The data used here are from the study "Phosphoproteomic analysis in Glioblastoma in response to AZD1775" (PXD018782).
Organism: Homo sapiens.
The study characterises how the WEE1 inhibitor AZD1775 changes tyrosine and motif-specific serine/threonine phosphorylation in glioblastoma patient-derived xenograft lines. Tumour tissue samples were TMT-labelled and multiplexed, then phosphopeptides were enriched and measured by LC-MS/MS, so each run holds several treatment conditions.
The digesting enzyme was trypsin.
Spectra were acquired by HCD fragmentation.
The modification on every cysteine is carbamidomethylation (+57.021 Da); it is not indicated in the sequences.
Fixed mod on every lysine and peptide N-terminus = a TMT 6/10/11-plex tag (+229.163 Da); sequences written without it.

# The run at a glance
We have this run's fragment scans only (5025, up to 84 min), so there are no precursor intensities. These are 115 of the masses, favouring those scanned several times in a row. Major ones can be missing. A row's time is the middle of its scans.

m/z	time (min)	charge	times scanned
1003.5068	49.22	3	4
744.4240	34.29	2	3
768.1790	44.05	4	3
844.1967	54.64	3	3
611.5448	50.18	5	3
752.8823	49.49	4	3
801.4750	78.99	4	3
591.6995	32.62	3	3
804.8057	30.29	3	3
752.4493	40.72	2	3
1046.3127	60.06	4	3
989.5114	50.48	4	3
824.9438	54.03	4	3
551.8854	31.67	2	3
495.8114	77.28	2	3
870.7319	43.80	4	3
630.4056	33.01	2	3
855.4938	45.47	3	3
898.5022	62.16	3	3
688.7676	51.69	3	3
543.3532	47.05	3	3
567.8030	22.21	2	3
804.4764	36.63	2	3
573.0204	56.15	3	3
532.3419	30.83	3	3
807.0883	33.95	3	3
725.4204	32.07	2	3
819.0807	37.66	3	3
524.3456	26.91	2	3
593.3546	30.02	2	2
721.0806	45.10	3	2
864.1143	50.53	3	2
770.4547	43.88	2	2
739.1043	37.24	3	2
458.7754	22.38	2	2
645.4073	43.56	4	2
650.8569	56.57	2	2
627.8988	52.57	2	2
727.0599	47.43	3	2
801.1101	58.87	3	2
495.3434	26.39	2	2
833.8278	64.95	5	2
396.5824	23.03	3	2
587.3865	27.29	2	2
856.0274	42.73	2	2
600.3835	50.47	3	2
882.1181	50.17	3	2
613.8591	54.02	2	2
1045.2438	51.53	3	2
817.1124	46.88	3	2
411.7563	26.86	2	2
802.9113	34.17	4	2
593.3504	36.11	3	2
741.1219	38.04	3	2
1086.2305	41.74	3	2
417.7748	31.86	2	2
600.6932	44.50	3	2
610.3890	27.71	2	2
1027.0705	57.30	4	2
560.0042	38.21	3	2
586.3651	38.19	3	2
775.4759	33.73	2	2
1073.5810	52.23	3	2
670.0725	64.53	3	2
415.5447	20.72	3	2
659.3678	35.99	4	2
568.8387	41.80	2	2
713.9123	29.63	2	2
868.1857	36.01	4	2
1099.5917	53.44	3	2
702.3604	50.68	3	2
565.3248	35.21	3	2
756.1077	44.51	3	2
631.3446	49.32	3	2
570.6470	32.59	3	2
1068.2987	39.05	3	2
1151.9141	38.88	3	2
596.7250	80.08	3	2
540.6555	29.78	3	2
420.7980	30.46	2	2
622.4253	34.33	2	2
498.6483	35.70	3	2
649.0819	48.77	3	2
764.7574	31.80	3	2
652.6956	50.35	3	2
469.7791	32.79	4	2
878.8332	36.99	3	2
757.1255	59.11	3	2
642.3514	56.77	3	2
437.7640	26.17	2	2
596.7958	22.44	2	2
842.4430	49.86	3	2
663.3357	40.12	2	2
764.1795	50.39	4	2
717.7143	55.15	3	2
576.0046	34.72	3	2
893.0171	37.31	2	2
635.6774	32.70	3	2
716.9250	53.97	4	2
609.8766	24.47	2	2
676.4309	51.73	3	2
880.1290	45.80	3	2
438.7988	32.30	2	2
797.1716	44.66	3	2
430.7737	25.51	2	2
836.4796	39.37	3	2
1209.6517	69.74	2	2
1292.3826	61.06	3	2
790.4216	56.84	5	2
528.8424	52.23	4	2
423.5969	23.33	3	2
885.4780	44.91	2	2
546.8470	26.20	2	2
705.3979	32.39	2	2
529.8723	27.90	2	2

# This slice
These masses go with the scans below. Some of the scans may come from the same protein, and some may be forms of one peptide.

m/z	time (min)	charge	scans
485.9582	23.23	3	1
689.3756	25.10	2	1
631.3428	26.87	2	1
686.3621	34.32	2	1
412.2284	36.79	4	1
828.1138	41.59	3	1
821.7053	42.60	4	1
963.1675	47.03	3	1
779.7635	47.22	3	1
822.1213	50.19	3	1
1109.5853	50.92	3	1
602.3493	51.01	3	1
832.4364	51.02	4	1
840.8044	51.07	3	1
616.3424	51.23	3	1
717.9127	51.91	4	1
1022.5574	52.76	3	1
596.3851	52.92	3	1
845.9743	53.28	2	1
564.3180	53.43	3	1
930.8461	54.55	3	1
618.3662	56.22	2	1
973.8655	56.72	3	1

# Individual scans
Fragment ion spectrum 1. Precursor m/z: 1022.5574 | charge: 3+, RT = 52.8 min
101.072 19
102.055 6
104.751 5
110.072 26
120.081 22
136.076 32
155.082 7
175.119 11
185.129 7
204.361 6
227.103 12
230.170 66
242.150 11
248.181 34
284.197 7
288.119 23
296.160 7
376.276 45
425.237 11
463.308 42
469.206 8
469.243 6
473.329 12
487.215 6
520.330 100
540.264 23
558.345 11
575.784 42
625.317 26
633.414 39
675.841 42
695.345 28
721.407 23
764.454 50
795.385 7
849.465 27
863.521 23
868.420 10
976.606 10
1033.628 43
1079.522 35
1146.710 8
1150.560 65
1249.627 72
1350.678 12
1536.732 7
Proposed peptides: {"TNLYQDDAVTGEAAGLALGLVMLGSK": 0.99}
Peak annotations:
y3 520.330
b9 1249.627
cleaved tag 230.170
b8 1150.560
y5 764.454
y1 376.276
y8 1033.628
y2 463.308
y4 633.414
b7 1079.522
imm Y 136.076
b5 849.465
y6 863.521
b4 721.407
int. TGE 288.119
imm Q 101.072
b10 1350.678
int. AGL 242.150
b3 558.345
y7 976.606
y9 1146.710
b12 1536.732
int. LGL 284.197
int. LA 185.129
imm E 102.055

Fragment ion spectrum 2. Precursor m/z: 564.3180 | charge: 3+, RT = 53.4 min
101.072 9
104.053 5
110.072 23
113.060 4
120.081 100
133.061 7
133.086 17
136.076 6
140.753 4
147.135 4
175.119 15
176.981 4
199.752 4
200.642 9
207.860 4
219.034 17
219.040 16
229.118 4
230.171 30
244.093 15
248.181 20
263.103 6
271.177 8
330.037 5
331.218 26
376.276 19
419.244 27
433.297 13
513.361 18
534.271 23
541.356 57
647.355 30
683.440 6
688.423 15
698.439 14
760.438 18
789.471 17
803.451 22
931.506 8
Proposed peptides: {"TPLFDQIIDMLR": 0.99}
Peak annotations:
imm F 120.081
b3 541.356
cleaved tag 230.171
y5 647.355
y3 419.244
b1 331.218
y4 534.271
b5 803.451
a3 513.361
y6 760.438
b4 688.423
y1 175.119
int. DQ 244.093
imm Q 101.072
b6 931.506
y2-NH3 271.177
int. FD 263.103
imm M 104.053
int. ID 229.118

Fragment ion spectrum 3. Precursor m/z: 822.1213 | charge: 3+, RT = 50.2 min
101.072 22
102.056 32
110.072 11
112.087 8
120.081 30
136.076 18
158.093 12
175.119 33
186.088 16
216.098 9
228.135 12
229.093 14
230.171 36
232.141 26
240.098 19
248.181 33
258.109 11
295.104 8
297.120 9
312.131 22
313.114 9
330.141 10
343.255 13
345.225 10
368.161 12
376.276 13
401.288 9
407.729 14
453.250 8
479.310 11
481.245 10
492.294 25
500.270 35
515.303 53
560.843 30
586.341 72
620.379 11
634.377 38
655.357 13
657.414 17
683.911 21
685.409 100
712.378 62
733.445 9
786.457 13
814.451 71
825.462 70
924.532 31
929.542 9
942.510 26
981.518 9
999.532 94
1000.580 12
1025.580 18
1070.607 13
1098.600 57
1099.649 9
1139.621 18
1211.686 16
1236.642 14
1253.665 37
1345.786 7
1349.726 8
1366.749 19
Proposed peptides: {"LGDAVEQGVINNTVLGYFIGR": 0.99}
Peak annotations:
b5 685.409
b8 999.532
b4 586.341
b6 814.451
y7 825.462
y6 712.378
b9 1098.600
b3 515.303
y11 1253.665
cleaved tag 230.171
y1 175.119
imm E 102.056
y8 924.532
imm F 120.081
y2 232.141
b7 942.510
y4 492.294
int. NNT-H2O 312.131
imm Q 101.072
y12 1366.749
int. EQ-H2O 240.098
imm Y 136.076
y9 1025.580
y10 1139.621
a5 657.414
b10 1211.686
int. QG 186.088
int. NN 229.093
y11-NH3 1236.642
a9 1070.607
y5 655.357
b1 343.255
a6 786.457
int. IN 228.135
y1-NH3 158.093
int. GYF 368.161
int. EQ 258.109
int. LGYF 481.245
y3 345.225
int. NNT 330.141
int. NT 216.098
b8-H2O 981.518
y12-NH3 1349.726
imm R-NH3 112.087

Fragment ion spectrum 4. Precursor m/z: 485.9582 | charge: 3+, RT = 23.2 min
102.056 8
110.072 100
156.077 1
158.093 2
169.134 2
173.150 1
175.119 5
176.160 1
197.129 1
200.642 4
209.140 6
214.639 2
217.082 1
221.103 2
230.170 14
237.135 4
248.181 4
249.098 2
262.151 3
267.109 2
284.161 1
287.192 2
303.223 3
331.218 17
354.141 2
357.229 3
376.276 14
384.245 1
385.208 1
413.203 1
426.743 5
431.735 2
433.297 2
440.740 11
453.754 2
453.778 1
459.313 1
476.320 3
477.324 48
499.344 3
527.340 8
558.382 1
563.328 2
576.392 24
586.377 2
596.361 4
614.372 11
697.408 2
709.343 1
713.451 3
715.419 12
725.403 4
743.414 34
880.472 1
Proposed peptides: no confident match

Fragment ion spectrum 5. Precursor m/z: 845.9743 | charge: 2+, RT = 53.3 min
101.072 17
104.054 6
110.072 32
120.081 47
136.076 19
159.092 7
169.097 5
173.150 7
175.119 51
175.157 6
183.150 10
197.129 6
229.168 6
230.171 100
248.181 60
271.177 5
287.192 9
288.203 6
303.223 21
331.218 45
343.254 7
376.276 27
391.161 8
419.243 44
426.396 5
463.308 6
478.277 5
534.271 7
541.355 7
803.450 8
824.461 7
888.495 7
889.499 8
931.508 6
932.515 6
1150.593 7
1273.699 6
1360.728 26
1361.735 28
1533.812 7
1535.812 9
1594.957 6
Same neutral mass as scan 2, at another charge and at about the same time. Shared peaks include that scan's b1, b3, b5, b6, y1, y3 and y4.
Proposed peptides: {"TPLFDQIIDMLR": 0.99}
Peak annotations:
cleaved tag 230.171
y1 175.119
imm F 120.081
b1 331.218
y3 419.243
y11 M+1 1361.735
y11 1360.728
a1 303.223
imm Q 101.072
b5 803.450
y7 M+1 889.499
int. FDQ 391.161
y9 1150.593
y4 534.271
y7 888.495
b3 541.355
b6 M+1 932.515
y2 288.203
imm M 104.054
b6 931.508
y2-NH3 271.177

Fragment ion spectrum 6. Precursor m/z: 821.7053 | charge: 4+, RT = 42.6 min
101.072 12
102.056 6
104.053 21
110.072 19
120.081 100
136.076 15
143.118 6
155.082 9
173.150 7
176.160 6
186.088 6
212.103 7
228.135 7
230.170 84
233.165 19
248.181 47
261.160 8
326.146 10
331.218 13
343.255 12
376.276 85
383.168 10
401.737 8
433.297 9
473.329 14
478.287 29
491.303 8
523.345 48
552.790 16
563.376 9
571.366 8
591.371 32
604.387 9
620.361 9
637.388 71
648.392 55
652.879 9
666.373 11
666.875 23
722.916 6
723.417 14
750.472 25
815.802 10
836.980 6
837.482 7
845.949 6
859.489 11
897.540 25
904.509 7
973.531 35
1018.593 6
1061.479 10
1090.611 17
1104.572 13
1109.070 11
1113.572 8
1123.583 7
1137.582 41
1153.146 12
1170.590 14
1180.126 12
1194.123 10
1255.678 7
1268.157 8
Proposed peptides: {"TFIGPGGNMPGYLRPETAQGIFLNFK": 0.99}
Peak annotations:
imm F 120.081
y1 376.276
cleaved tag 230.170
y3 637.388
b4 648.392
y2 523.345
b20^2 1137.582
b8 973.531
b3 591.371
b2 478.287
y4 750.472
y5 897.540
imm M 104.053
int. FI-CO 233.165
y17^2 1090.611
imm Y 136.076
b1 331.218
b9 1104.572
imm Q 101.072
b7 859.489
b19^2 1109.070
int. PGGN 326.146
b21^2 1194.123
y3-NH3 620.361
int. GP 155.082
a3 563.376
int. FI 261.160
int. GPG 212.103
int. LN 228.135
b14^2 845.949
imm E 102.056
int. QG 186.088

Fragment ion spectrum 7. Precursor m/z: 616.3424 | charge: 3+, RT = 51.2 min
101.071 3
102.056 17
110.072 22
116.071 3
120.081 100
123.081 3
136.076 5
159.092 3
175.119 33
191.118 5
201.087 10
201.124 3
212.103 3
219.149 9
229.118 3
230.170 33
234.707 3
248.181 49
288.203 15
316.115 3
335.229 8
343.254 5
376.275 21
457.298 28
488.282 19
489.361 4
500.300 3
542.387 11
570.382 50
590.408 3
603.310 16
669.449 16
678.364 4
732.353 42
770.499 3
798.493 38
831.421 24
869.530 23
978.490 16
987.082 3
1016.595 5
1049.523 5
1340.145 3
Proposed peptides: {"LNLVEAFVEDAELR": 0.99}
Peak annotations:
imm F 120.081
b3 570.382
y6 732.353
b5 798.493
y1 175.119
cleaved tag 230.170
b2 457.298
y7 831.421
b6 869.530
y4 488.282
imm E 102.056
y5 603.310
b4 669.449
y8 978.490
y2 288.203
a3 542.387
int. EA 201.087
b1 343.254
b7 1016.595
y9 1049.523
int. VE 229.118
int. VE-CO 201.124
a5 770.499
int. EDA 316.115

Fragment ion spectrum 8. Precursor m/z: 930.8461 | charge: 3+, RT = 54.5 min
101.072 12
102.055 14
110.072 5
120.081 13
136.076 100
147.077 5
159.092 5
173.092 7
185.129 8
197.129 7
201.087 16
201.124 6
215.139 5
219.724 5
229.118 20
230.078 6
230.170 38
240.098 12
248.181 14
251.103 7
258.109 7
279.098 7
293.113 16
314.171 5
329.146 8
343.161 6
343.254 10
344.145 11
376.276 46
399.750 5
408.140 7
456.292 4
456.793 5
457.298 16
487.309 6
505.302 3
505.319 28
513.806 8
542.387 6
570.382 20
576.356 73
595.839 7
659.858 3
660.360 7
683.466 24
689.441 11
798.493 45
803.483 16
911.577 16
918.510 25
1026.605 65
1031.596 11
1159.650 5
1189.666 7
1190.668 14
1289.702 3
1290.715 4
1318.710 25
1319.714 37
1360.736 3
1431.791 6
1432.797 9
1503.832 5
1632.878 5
Proposed peptides: {"LNLLDLDYELAEQLDNIAEK": 0.99}
Peak annotations:
imm Y 136.076
y3 576.356
b7 1026.605
y1 376.276
b5 798.493
cleaved tag 230.170
b9 M+1 1319.714
y2 505.319
y6 918.510
b9 1318.710
b4 683.466
int. LD 229.118
b3 570.382
b2 457.298
int. YE 293.113
int. AE 201.087
y5 803.483
b6 911.577
imm E 102.055
int. EQ-H2O 240.098
imm Q 101.072
y7 1031.596
y4 689.441
int. DLD 344.145
b1 343.254
b10 M+1 1432.797
int. AEQ 329.146
int. LA 185.129
int. DY-CO 251.103
int. DYE 408.140
int. EQ 258.109
b8 1189.666
int. AE-CO 173.092
int. DY 279.098
a3 542.387
int. LDN 343.161
int. LD-CO 201.124
y2-H2O 487.309
int. DN 230.078
b10 1431.791
int. ELA 314.171
y8 1159.650
a9 1290.715

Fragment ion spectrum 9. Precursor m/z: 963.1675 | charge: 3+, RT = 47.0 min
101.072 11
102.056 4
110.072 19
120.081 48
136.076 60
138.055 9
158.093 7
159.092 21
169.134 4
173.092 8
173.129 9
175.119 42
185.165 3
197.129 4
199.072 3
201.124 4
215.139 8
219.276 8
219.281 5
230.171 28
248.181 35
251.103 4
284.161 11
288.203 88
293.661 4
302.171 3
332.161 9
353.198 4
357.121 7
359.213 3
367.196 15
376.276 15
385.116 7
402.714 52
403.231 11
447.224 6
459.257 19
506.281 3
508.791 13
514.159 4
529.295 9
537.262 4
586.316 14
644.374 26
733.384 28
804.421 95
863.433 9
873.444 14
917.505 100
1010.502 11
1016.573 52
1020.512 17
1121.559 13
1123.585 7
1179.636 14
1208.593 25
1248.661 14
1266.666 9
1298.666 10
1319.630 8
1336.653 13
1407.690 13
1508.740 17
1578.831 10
Proposed peptides: {"NGQGFALVYSITAQSTFNDLQDLR": 0.99}
Peak annotations:
b7 917.505
b6 804.421
y2 288.203
imm Y 136.076
b8 1016.573
imm F 120.081
y1 175.119
cleaved tag 230.171
b5 733.384
y5 644.374
y10 1208.593
y8 1020.512
y13 1508.740
b4 586.316
y7 873.444
b10-H2O 1248.661
b9 1179.636
y11 1336.653
y9 1121.559
y12 1407.690
y3 403.231
int. SIT-H2O 284.161
imm Q 101.072
int. SI-CO 173.129
b3 529.295
b10 1266.666
int. IT 215.139
int. TA 173.092
y11-NH3 1319.630
y1-NH3 158.093
int. IT-H2O 197.129
int. SI 201.124
int. YS 251.103
int. SIT 302.171

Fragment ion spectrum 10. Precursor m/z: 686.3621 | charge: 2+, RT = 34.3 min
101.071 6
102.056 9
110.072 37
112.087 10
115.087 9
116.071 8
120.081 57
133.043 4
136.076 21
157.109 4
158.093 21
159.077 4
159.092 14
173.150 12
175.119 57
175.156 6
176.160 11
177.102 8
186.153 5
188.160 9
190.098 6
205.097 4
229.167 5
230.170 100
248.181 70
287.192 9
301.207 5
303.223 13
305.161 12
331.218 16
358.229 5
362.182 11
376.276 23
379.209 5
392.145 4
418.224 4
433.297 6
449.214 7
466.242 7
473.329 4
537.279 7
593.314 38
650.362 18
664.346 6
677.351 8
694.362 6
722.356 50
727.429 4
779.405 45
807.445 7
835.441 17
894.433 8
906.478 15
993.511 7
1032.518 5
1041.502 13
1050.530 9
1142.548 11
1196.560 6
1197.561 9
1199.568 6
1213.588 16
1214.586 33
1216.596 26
Proposed peptides: {"TFDEIASGFR": 0.99}
Peak annotations:
cleaved tag 230.170
imm F 120.081
y1 175.119
b4 722.356
y7 779.405
b3 593.314
y1-NH3 158.093
y6 650.362
b5 835.441
b1 331.218
b6 906.478
a1 303.223
y9 1041.502
y2-NH3 305.161
y3-NH3 362.182
imm R-NH3 112.087
b8 1050.530
imm E 102.056
int. GF-CO 177.102
y8 894.433
precursor-H2O^2 677.351
y4-NH3 449.214
b7 993.511
a5 807.445
y4 466.242
y5 537.279
a4 694.362
b8-H2O 1032.518
y3 379.209
int. FDE 392.145
y1-H2O 157.109
int. GF 205.097
int. AS 159.077

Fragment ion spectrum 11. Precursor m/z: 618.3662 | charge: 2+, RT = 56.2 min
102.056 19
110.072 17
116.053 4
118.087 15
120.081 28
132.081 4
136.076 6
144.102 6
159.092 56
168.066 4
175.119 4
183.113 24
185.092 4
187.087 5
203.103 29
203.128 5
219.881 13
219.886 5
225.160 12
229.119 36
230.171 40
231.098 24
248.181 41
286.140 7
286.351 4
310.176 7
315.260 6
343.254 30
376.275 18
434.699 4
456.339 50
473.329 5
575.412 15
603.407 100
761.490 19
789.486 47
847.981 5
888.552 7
Proposed peptides: {"LLFWVTEV": 0.99}
Peak annotations:
b3 603.407
imm W 159.092
b2 456.339
b4 789.486
cleaved tag 230.171
y2-H2O 229.119
b1 343.254
int. TE-CO 203.103
imm F 120.081
int. TE 231.098
a4 761.490
imm E 102.056
y1 118.087
a3 575.412
b5 888.552
a1 315.260

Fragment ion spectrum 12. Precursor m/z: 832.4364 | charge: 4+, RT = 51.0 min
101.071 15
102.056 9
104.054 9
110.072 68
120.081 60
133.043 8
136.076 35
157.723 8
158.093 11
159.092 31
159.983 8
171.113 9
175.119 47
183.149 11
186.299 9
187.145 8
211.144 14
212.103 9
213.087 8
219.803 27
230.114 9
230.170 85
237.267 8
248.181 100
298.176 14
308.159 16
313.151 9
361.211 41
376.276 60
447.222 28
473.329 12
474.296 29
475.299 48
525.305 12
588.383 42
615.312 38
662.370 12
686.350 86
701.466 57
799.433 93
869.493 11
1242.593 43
Proposed peptides: {"GCPAALPLSNLYETLGVVGSTTTQLYTDR": 0.60, "another sequence or form": 0.40}
Peak annotations:
b6 799.433
b5 686.350
cleaved tag 230.170
y1 175.119
y11 1242.593
b4 615.312
imm Y 136.076
b2 447.222
imm Q 101.071
int. PLS 298.176
int. PLSNL 525.305
y1-NH3 158.093
imm E 102.056
imm C(cam) 133.043

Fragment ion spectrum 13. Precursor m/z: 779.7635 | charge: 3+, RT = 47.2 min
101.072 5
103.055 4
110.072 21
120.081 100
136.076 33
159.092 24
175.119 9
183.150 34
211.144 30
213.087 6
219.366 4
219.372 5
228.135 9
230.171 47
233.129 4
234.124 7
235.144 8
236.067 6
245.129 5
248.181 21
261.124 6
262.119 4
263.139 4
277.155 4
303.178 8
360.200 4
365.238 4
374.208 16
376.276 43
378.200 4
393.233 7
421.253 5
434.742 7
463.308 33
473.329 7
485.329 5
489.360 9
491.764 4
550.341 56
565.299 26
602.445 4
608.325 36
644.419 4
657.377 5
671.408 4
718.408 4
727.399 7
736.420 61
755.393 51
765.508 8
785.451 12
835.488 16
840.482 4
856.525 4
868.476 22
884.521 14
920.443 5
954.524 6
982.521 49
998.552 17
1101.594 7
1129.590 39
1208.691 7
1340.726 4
Proposed peptides: {"YSQFINFPIYVWSSK": 0.99}
Peak annotations:
imm F 120.081
y4 736.420
y3 550.341
b4 755.393
b6 982.521
cleaved tag 230.171
y1 376.276
b7 1129.590
b3 608.325
int. PI-CO 183.150
imm Y 136.076
y2 463.308
int. PI 211.144
imm W 159.092
b5 868.476
y6 998.552
int. PIY 374.208
y5 835.488
int. IN 228.135
int. YV-CO 235.144
a4 727.399
a7 1101.594
b1 393.233
int. NF-CO 234.124
y8 1208.691
a6 954.524
int. FP 245.129
imm Q 101.072
int. NF 262.119
int. IY 277.155
a1 365.238
int. YV 263.139
y4-NH3^2 360.200
y4-H2O 718.408
a5 840.482

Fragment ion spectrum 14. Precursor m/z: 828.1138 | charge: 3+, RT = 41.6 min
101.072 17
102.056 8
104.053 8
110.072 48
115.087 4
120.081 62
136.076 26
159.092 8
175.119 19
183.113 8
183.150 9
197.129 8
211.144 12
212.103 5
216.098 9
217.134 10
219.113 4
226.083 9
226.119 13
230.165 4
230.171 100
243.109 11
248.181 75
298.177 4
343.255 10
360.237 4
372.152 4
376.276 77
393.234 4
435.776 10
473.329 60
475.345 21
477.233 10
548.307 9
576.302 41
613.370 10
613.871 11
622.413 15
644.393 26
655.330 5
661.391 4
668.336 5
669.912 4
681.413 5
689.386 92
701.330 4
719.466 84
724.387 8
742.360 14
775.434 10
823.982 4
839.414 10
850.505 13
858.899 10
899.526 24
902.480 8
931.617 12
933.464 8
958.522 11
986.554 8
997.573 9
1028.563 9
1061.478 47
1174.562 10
Proposed peptides: {"CSVLPLSQNQEFMPFVK": 0.99}
Peak annotations:
cleaved tag 230.171
b4 689.386
y4 719.466
y1 376.276
imm F 120.081
b3 576.302
b6 899.526
y2 475.345
imm Q 101.072
y3 622.413
y5 850.505
b2 477.233
a3 548.307
y6 997.573
b7 986.554
imm E 102.056
imm M 104.053
int. PLSQNQ 668.336
int. PLS 298.177
int. NQE 372.152
y4^2 360.237
a4 661.391

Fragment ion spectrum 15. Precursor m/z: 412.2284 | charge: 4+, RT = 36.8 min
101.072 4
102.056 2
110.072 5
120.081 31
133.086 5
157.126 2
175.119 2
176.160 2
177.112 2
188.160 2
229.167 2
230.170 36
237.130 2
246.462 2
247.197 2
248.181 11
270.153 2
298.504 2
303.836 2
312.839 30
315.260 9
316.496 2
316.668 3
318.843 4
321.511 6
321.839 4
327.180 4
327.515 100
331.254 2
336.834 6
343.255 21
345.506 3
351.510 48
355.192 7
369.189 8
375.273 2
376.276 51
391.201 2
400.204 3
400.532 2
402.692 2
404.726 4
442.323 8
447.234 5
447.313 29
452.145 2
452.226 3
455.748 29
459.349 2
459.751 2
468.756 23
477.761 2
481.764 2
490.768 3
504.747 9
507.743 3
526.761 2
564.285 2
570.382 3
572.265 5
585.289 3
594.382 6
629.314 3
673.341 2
Proposed peptides: no peptide assigned

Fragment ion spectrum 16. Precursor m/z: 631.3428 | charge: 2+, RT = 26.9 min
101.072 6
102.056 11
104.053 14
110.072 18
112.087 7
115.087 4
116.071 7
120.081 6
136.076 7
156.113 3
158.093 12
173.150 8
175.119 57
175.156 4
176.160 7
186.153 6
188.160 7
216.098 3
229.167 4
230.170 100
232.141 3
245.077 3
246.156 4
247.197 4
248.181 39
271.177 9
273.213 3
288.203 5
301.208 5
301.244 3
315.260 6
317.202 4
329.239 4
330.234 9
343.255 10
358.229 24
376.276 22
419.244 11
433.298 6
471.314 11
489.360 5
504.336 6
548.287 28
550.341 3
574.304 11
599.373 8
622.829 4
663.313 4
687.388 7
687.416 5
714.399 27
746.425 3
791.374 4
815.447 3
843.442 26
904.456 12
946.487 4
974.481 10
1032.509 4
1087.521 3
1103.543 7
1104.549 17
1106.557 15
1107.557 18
Proposed peptides: {"QLQDEMLR": 0.99}
Peak annotations:
cleaved tag 230.170
y1 175.119
y4 548.287
b4 714.399
b5 843.442
b1 358.229
imm M 104.053
y1-NH3 158.093
y7 904.456
y3 419.244
b2 471.314
imm E 102.056
b6 974.481
y2-NH3 271.177
a1 330.234
b3 599.373
imm R-NH3 112.087
imm Q 101.072
y2 288.203
precursor-NH3^2 622.829
y5 663.313
a6 946.487
y6 791.374
a5 815.447

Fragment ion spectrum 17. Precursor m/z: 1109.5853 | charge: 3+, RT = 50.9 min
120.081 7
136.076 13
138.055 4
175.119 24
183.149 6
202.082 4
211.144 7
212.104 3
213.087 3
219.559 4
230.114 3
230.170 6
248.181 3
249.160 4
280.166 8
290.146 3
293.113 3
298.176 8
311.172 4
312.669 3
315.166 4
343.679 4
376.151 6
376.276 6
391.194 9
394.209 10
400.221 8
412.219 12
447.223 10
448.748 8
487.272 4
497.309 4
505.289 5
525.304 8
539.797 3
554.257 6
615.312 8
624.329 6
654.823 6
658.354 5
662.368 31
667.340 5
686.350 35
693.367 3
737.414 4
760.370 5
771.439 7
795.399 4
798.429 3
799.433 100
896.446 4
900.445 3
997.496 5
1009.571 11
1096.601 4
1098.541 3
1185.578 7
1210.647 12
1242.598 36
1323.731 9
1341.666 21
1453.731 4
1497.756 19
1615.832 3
Proposed peptides: {"GCPAALPLSNLYETLGVVGSTTTQLYTDR": 0.99}
Peak annotations:
b6 799.433
y11 1242.598
b5 686.350
y1 175.119
y12 1341.666
y14 1497.756
imm Y 136.076
int. PLSN 412.219
b10 1210.647
b8 1009.571
b2 447.223
y3 391.194
b11 1323.731
int. PLSNL 525.304
int. PLS 298.176
b4 615.312
int. PLS-H2O 280.166
a6 771.439
y10 1185.578
int. LP 211.144
int. LP-CO 183.149
y4 554.257
cleaved tag 230.170
y8 997.496
y5 667.340
a5 658.354
int. LSN 315.166
int. SN 202.082
y6 795.399
y7 896.446
b9 1096.601
y2 290.146
y9 1098.541
int. TQ 230.114
int. YE 293.113
b13 1615.832
int. TQ-H2O 212.104

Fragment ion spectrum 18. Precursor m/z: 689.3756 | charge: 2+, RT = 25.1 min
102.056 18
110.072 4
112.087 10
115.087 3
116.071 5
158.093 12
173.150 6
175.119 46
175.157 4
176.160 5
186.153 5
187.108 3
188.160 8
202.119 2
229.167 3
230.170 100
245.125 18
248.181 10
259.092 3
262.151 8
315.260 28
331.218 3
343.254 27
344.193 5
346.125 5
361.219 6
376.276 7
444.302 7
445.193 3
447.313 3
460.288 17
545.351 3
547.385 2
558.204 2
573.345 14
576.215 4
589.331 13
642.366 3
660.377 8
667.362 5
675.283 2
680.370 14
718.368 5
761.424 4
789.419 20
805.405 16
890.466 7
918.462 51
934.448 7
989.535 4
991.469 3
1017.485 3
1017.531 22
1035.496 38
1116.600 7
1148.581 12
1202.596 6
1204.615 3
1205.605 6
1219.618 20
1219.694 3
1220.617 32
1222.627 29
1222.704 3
Proposed peptides: {"ITESEEVVSR": 0.99}
Peak annotations:
cleaved tag 230.170
b6 918.462
y1 175.119
y9 1035.496
a1 315.260
b1 343.254
b7 1017.531
b5 789.419
imm E 102.056
y2-NH3 245.125
y4 460.288
y7 805.405
b3 573.345
precursor-H2O^2 680.370
y5 589.331
y1-NH3 158.093
imm R-NH3 112.087
y2 262.151
b4 660.377
a6 890.466
y8 934.448
b2 444.302
b8 1116.600
y3 361.219
y3-NH3 344.193
int. ESE 346.125
y6 718.368
a5 761.424
a7 989.535
b4-H2O 642.366
a3 545.351
int. VS 187.108
int. SEEV 445.193
int. EE 259.092
y9-H2O 1017.485

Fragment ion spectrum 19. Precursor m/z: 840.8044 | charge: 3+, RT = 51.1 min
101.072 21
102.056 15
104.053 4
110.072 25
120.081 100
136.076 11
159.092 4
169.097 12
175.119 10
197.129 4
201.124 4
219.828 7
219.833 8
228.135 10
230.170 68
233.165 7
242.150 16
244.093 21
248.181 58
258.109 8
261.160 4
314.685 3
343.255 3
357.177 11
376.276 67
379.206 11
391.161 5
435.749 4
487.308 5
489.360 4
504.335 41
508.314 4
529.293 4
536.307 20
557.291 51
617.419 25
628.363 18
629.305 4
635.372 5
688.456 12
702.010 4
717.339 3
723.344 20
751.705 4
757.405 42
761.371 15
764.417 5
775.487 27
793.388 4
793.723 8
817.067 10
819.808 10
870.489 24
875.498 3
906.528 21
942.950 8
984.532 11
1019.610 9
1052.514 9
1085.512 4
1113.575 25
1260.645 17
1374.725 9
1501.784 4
Proposed peptides: {"NGQVELNEFLQLMSAIQK": 0.99}
Peak annotations:
imm F 120.081
cleaved tag 230.170
y1 376.276
b5 757.405
y2 504.335
y5 775.487
b8 1113.575
y3 617.419
b6 870.489
imm Q 101.072
int. NE 244.093
y6 906.528
b4 628.363
b9 1260.645
int. LQ 242.150
imm E 102.056
y4 688.456
int. QVE 357.177
b7 984.532
int. QV 228.135
y7 1019.610
int. FL-CO 233.165
int. NEF 391.161
y2-NH3 487.308
int. FL 261.160
b3 529.293
b11 1501.784
imm M 104.053

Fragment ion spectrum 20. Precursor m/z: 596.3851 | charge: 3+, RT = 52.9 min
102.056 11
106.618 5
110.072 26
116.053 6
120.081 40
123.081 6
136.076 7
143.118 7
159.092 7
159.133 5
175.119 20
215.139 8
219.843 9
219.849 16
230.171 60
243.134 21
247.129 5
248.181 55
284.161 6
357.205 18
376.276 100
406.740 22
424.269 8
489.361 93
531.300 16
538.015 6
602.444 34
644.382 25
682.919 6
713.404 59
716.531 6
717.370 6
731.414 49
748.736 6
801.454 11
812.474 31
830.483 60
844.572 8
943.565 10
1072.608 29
Proposed peptides: {"TEALSVIELLLK": 0.99}
Peak annotations:
y1 376.276
y2 489.361
cleaved tag 230.171
b6 830.483
b5-H2O 713.404
b5 731.414
y3 602.444
b6-H2O 812.474
b8 1072.608
b4 644.382
int. IE 243.134
b3 531.300
imm E 102.056
b7 943.565
int. IE-CO 215.139
y5 844.572

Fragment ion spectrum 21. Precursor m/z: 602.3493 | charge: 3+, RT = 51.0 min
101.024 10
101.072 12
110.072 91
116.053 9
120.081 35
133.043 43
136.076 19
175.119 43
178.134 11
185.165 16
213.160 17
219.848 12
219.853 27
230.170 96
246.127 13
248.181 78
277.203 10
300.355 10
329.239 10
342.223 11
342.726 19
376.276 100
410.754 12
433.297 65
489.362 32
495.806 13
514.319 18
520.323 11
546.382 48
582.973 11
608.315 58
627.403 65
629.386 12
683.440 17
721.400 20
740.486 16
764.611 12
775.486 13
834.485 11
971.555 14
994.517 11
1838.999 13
Proposed peptides: {"LNGILADEM(ox)GLGK": 0.50, "INGILADEM(ox)GLGK": 0.50}
Mass alone cannot separate the I and L versions.
Peak annotations, taking the likeliest candidate:
y1 376.276
cleaved tag 230.170
y2 433.297
b4 627.403
y3 546.382
b3 514.319
b5 740.486
y7 994.517

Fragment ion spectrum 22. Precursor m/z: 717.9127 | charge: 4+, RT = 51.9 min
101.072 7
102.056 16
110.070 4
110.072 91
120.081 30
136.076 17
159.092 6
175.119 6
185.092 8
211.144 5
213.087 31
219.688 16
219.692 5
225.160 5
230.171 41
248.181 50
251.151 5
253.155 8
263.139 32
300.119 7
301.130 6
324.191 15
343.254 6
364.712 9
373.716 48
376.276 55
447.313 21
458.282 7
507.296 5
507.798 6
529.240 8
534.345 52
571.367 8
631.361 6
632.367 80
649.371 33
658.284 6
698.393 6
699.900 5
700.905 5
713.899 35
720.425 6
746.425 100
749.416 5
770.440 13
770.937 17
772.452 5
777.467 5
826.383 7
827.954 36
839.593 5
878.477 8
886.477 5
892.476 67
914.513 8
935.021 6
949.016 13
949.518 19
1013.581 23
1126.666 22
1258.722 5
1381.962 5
Proposed peptides: {"DILATNGVIHYIDELLIPDSAK": 0.99}
Peak annotations:
y5 746.425
imm H 110.072
b10^2 632.367
b14^2 892.476
y1 376.276
y3 534.345
y5^2 373.716
cleaved tag 230.171
b13^2 827.954
b11^2 713.899
y4 649.371
int. PD 213.087
b8 1013.581
b9 1126.666
y2 447.313
b15^2 M+1 949.518
imm Y 136.076
b12^2 M+1 770.937
imm E 102.056
b12^2 770.440
b15^2 949.016
y5-H2O^2 364.712
int. HYID 529.240
int. PD-CO 185.092
b7 914.513
b3 571.367
int. PDS 300.119
b2 458.282
y4-H2O 631.361
int. HY 301.130
int. IH 251.151
int. IP 211.144

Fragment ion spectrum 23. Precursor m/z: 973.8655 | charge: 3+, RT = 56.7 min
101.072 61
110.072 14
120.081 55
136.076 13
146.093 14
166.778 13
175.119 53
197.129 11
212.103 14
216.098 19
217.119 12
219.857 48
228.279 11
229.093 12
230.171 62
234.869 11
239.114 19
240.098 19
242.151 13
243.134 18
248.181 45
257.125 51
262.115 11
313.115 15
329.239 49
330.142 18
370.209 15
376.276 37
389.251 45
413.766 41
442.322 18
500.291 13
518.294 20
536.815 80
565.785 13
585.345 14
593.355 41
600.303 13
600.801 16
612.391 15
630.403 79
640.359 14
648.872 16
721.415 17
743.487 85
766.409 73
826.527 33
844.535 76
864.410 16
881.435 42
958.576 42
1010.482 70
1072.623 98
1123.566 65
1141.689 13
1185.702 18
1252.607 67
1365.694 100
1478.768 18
Proposed peptides: {"VISTITNNIQQIIEIEDTFETLR": 0.99}
Peak annotations:
y11 1365.694
b8 1072.623
b5 743.487
b4 630.403
b6 844.535
y6 766.409
y8 1010.482
y10 1252.607
y9 1123.566
cleaved tag 230.171
imm Q 101.072
imm F 120.081
y1 175.119
int. QQ 257.125
b1 329.239
y3 389.251
y7 881.435
b7 958.576
b6-H2O 826.527
y4 518.294
int. TN 216.098
y12 1478.768
int. TNN 330.142
b2 442.322
b9 1185.702
int. IE 243.134
y7-NH3 864.410
b4-H2O 612.391
int. IQQ 370.209
int. IQ 242.151
int. NN 229.093

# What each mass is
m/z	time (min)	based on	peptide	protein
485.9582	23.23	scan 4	not assigned	-
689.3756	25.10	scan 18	ITESEEVVSR	LMNA
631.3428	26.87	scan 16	QLQDEMLR	LMNA
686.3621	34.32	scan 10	TFDEIASGFR	SLC2A1
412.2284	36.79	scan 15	not assigned	-
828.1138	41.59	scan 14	CSVLPLSQNQEFMPFVK	GARS1
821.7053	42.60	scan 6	TFIGPGGNMPGYLRPETAQGIFLNFK	GARS1
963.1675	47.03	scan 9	NGQGFALVYSITAQSTFNDLQDLR	RAP1B (or a close relative)
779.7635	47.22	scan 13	YSQFINFPIYVWSSK	HSP90B1
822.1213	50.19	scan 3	LGDAVEQGVINNTVLGYFIGR	GARS1
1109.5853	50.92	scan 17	GCPAALPLSNLYETLGVVGSTTTQLYTDR	TGFBI
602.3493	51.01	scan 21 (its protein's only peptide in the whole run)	LNGILADEM(ox)GLGK (I or L uncertain)	SMARCAD1 (or a close relative) (rests on one peptide)
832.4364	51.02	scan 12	GCPAALPLSNLYETLGVVGSTTTQLYTDR (uncertain)	TGFBI, if the peptide is right
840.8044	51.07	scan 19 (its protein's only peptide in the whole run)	NGQVELNEFLQLMSAIQK	GPD2 (rests on one peptide)
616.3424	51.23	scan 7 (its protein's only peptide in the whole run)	LNLVEAFVEDAELR	MSH2 (rests on one peptide)
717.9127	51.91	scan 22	DILATNGVIHYIDELLIPDSAK	TGFBI
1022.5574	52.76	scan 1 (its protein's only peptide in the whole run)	TNLYQDDAVTGEAAGLALGLVMLGSK	PSMD1 (rests on one peptide)
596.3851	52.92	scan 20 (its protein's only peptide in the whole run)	TEALSVIELLLK	ECPAS (rests on one peptide)
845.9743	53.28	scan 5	TPLFDQIIDMLR	ALDH18A1
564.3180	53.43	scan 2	TPLFDQIIDMLR	ALDH18A1
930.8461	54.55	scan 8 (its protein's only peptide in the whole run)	LNLLDLDYELAEQLDNIAEK	COL6A3 (rests on one peptide)
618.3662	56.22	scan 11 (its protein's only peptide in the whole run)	LLFWVTEV	NUP37 (rests on one peptide)
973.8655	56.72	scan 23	VISTITNNIQQIIEIEDTFETLR	TGFBI

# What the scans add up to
- Scans 3, 6 and 14: 3 peptides of Glycine--tRNA ligase (GARS1, P41250). These scans cover residues 284-309, 392-412 and 616-632 of its 739 residues.
- Scans 16 and 18: 2 peptides of Prelamin-A/C (LMNA, P02545). These scans cover residues 63-72 and 182-189 of its 664 residues.
- Scans 17, 22 and 23: 3 peptides of Transforming growth factor-beta-induced protein ig-h3 (TGFBI, Q15582). These scans cover residues 96-124, 235-257 and 356-377 of its 683 residues. Scan 12 may belong here too.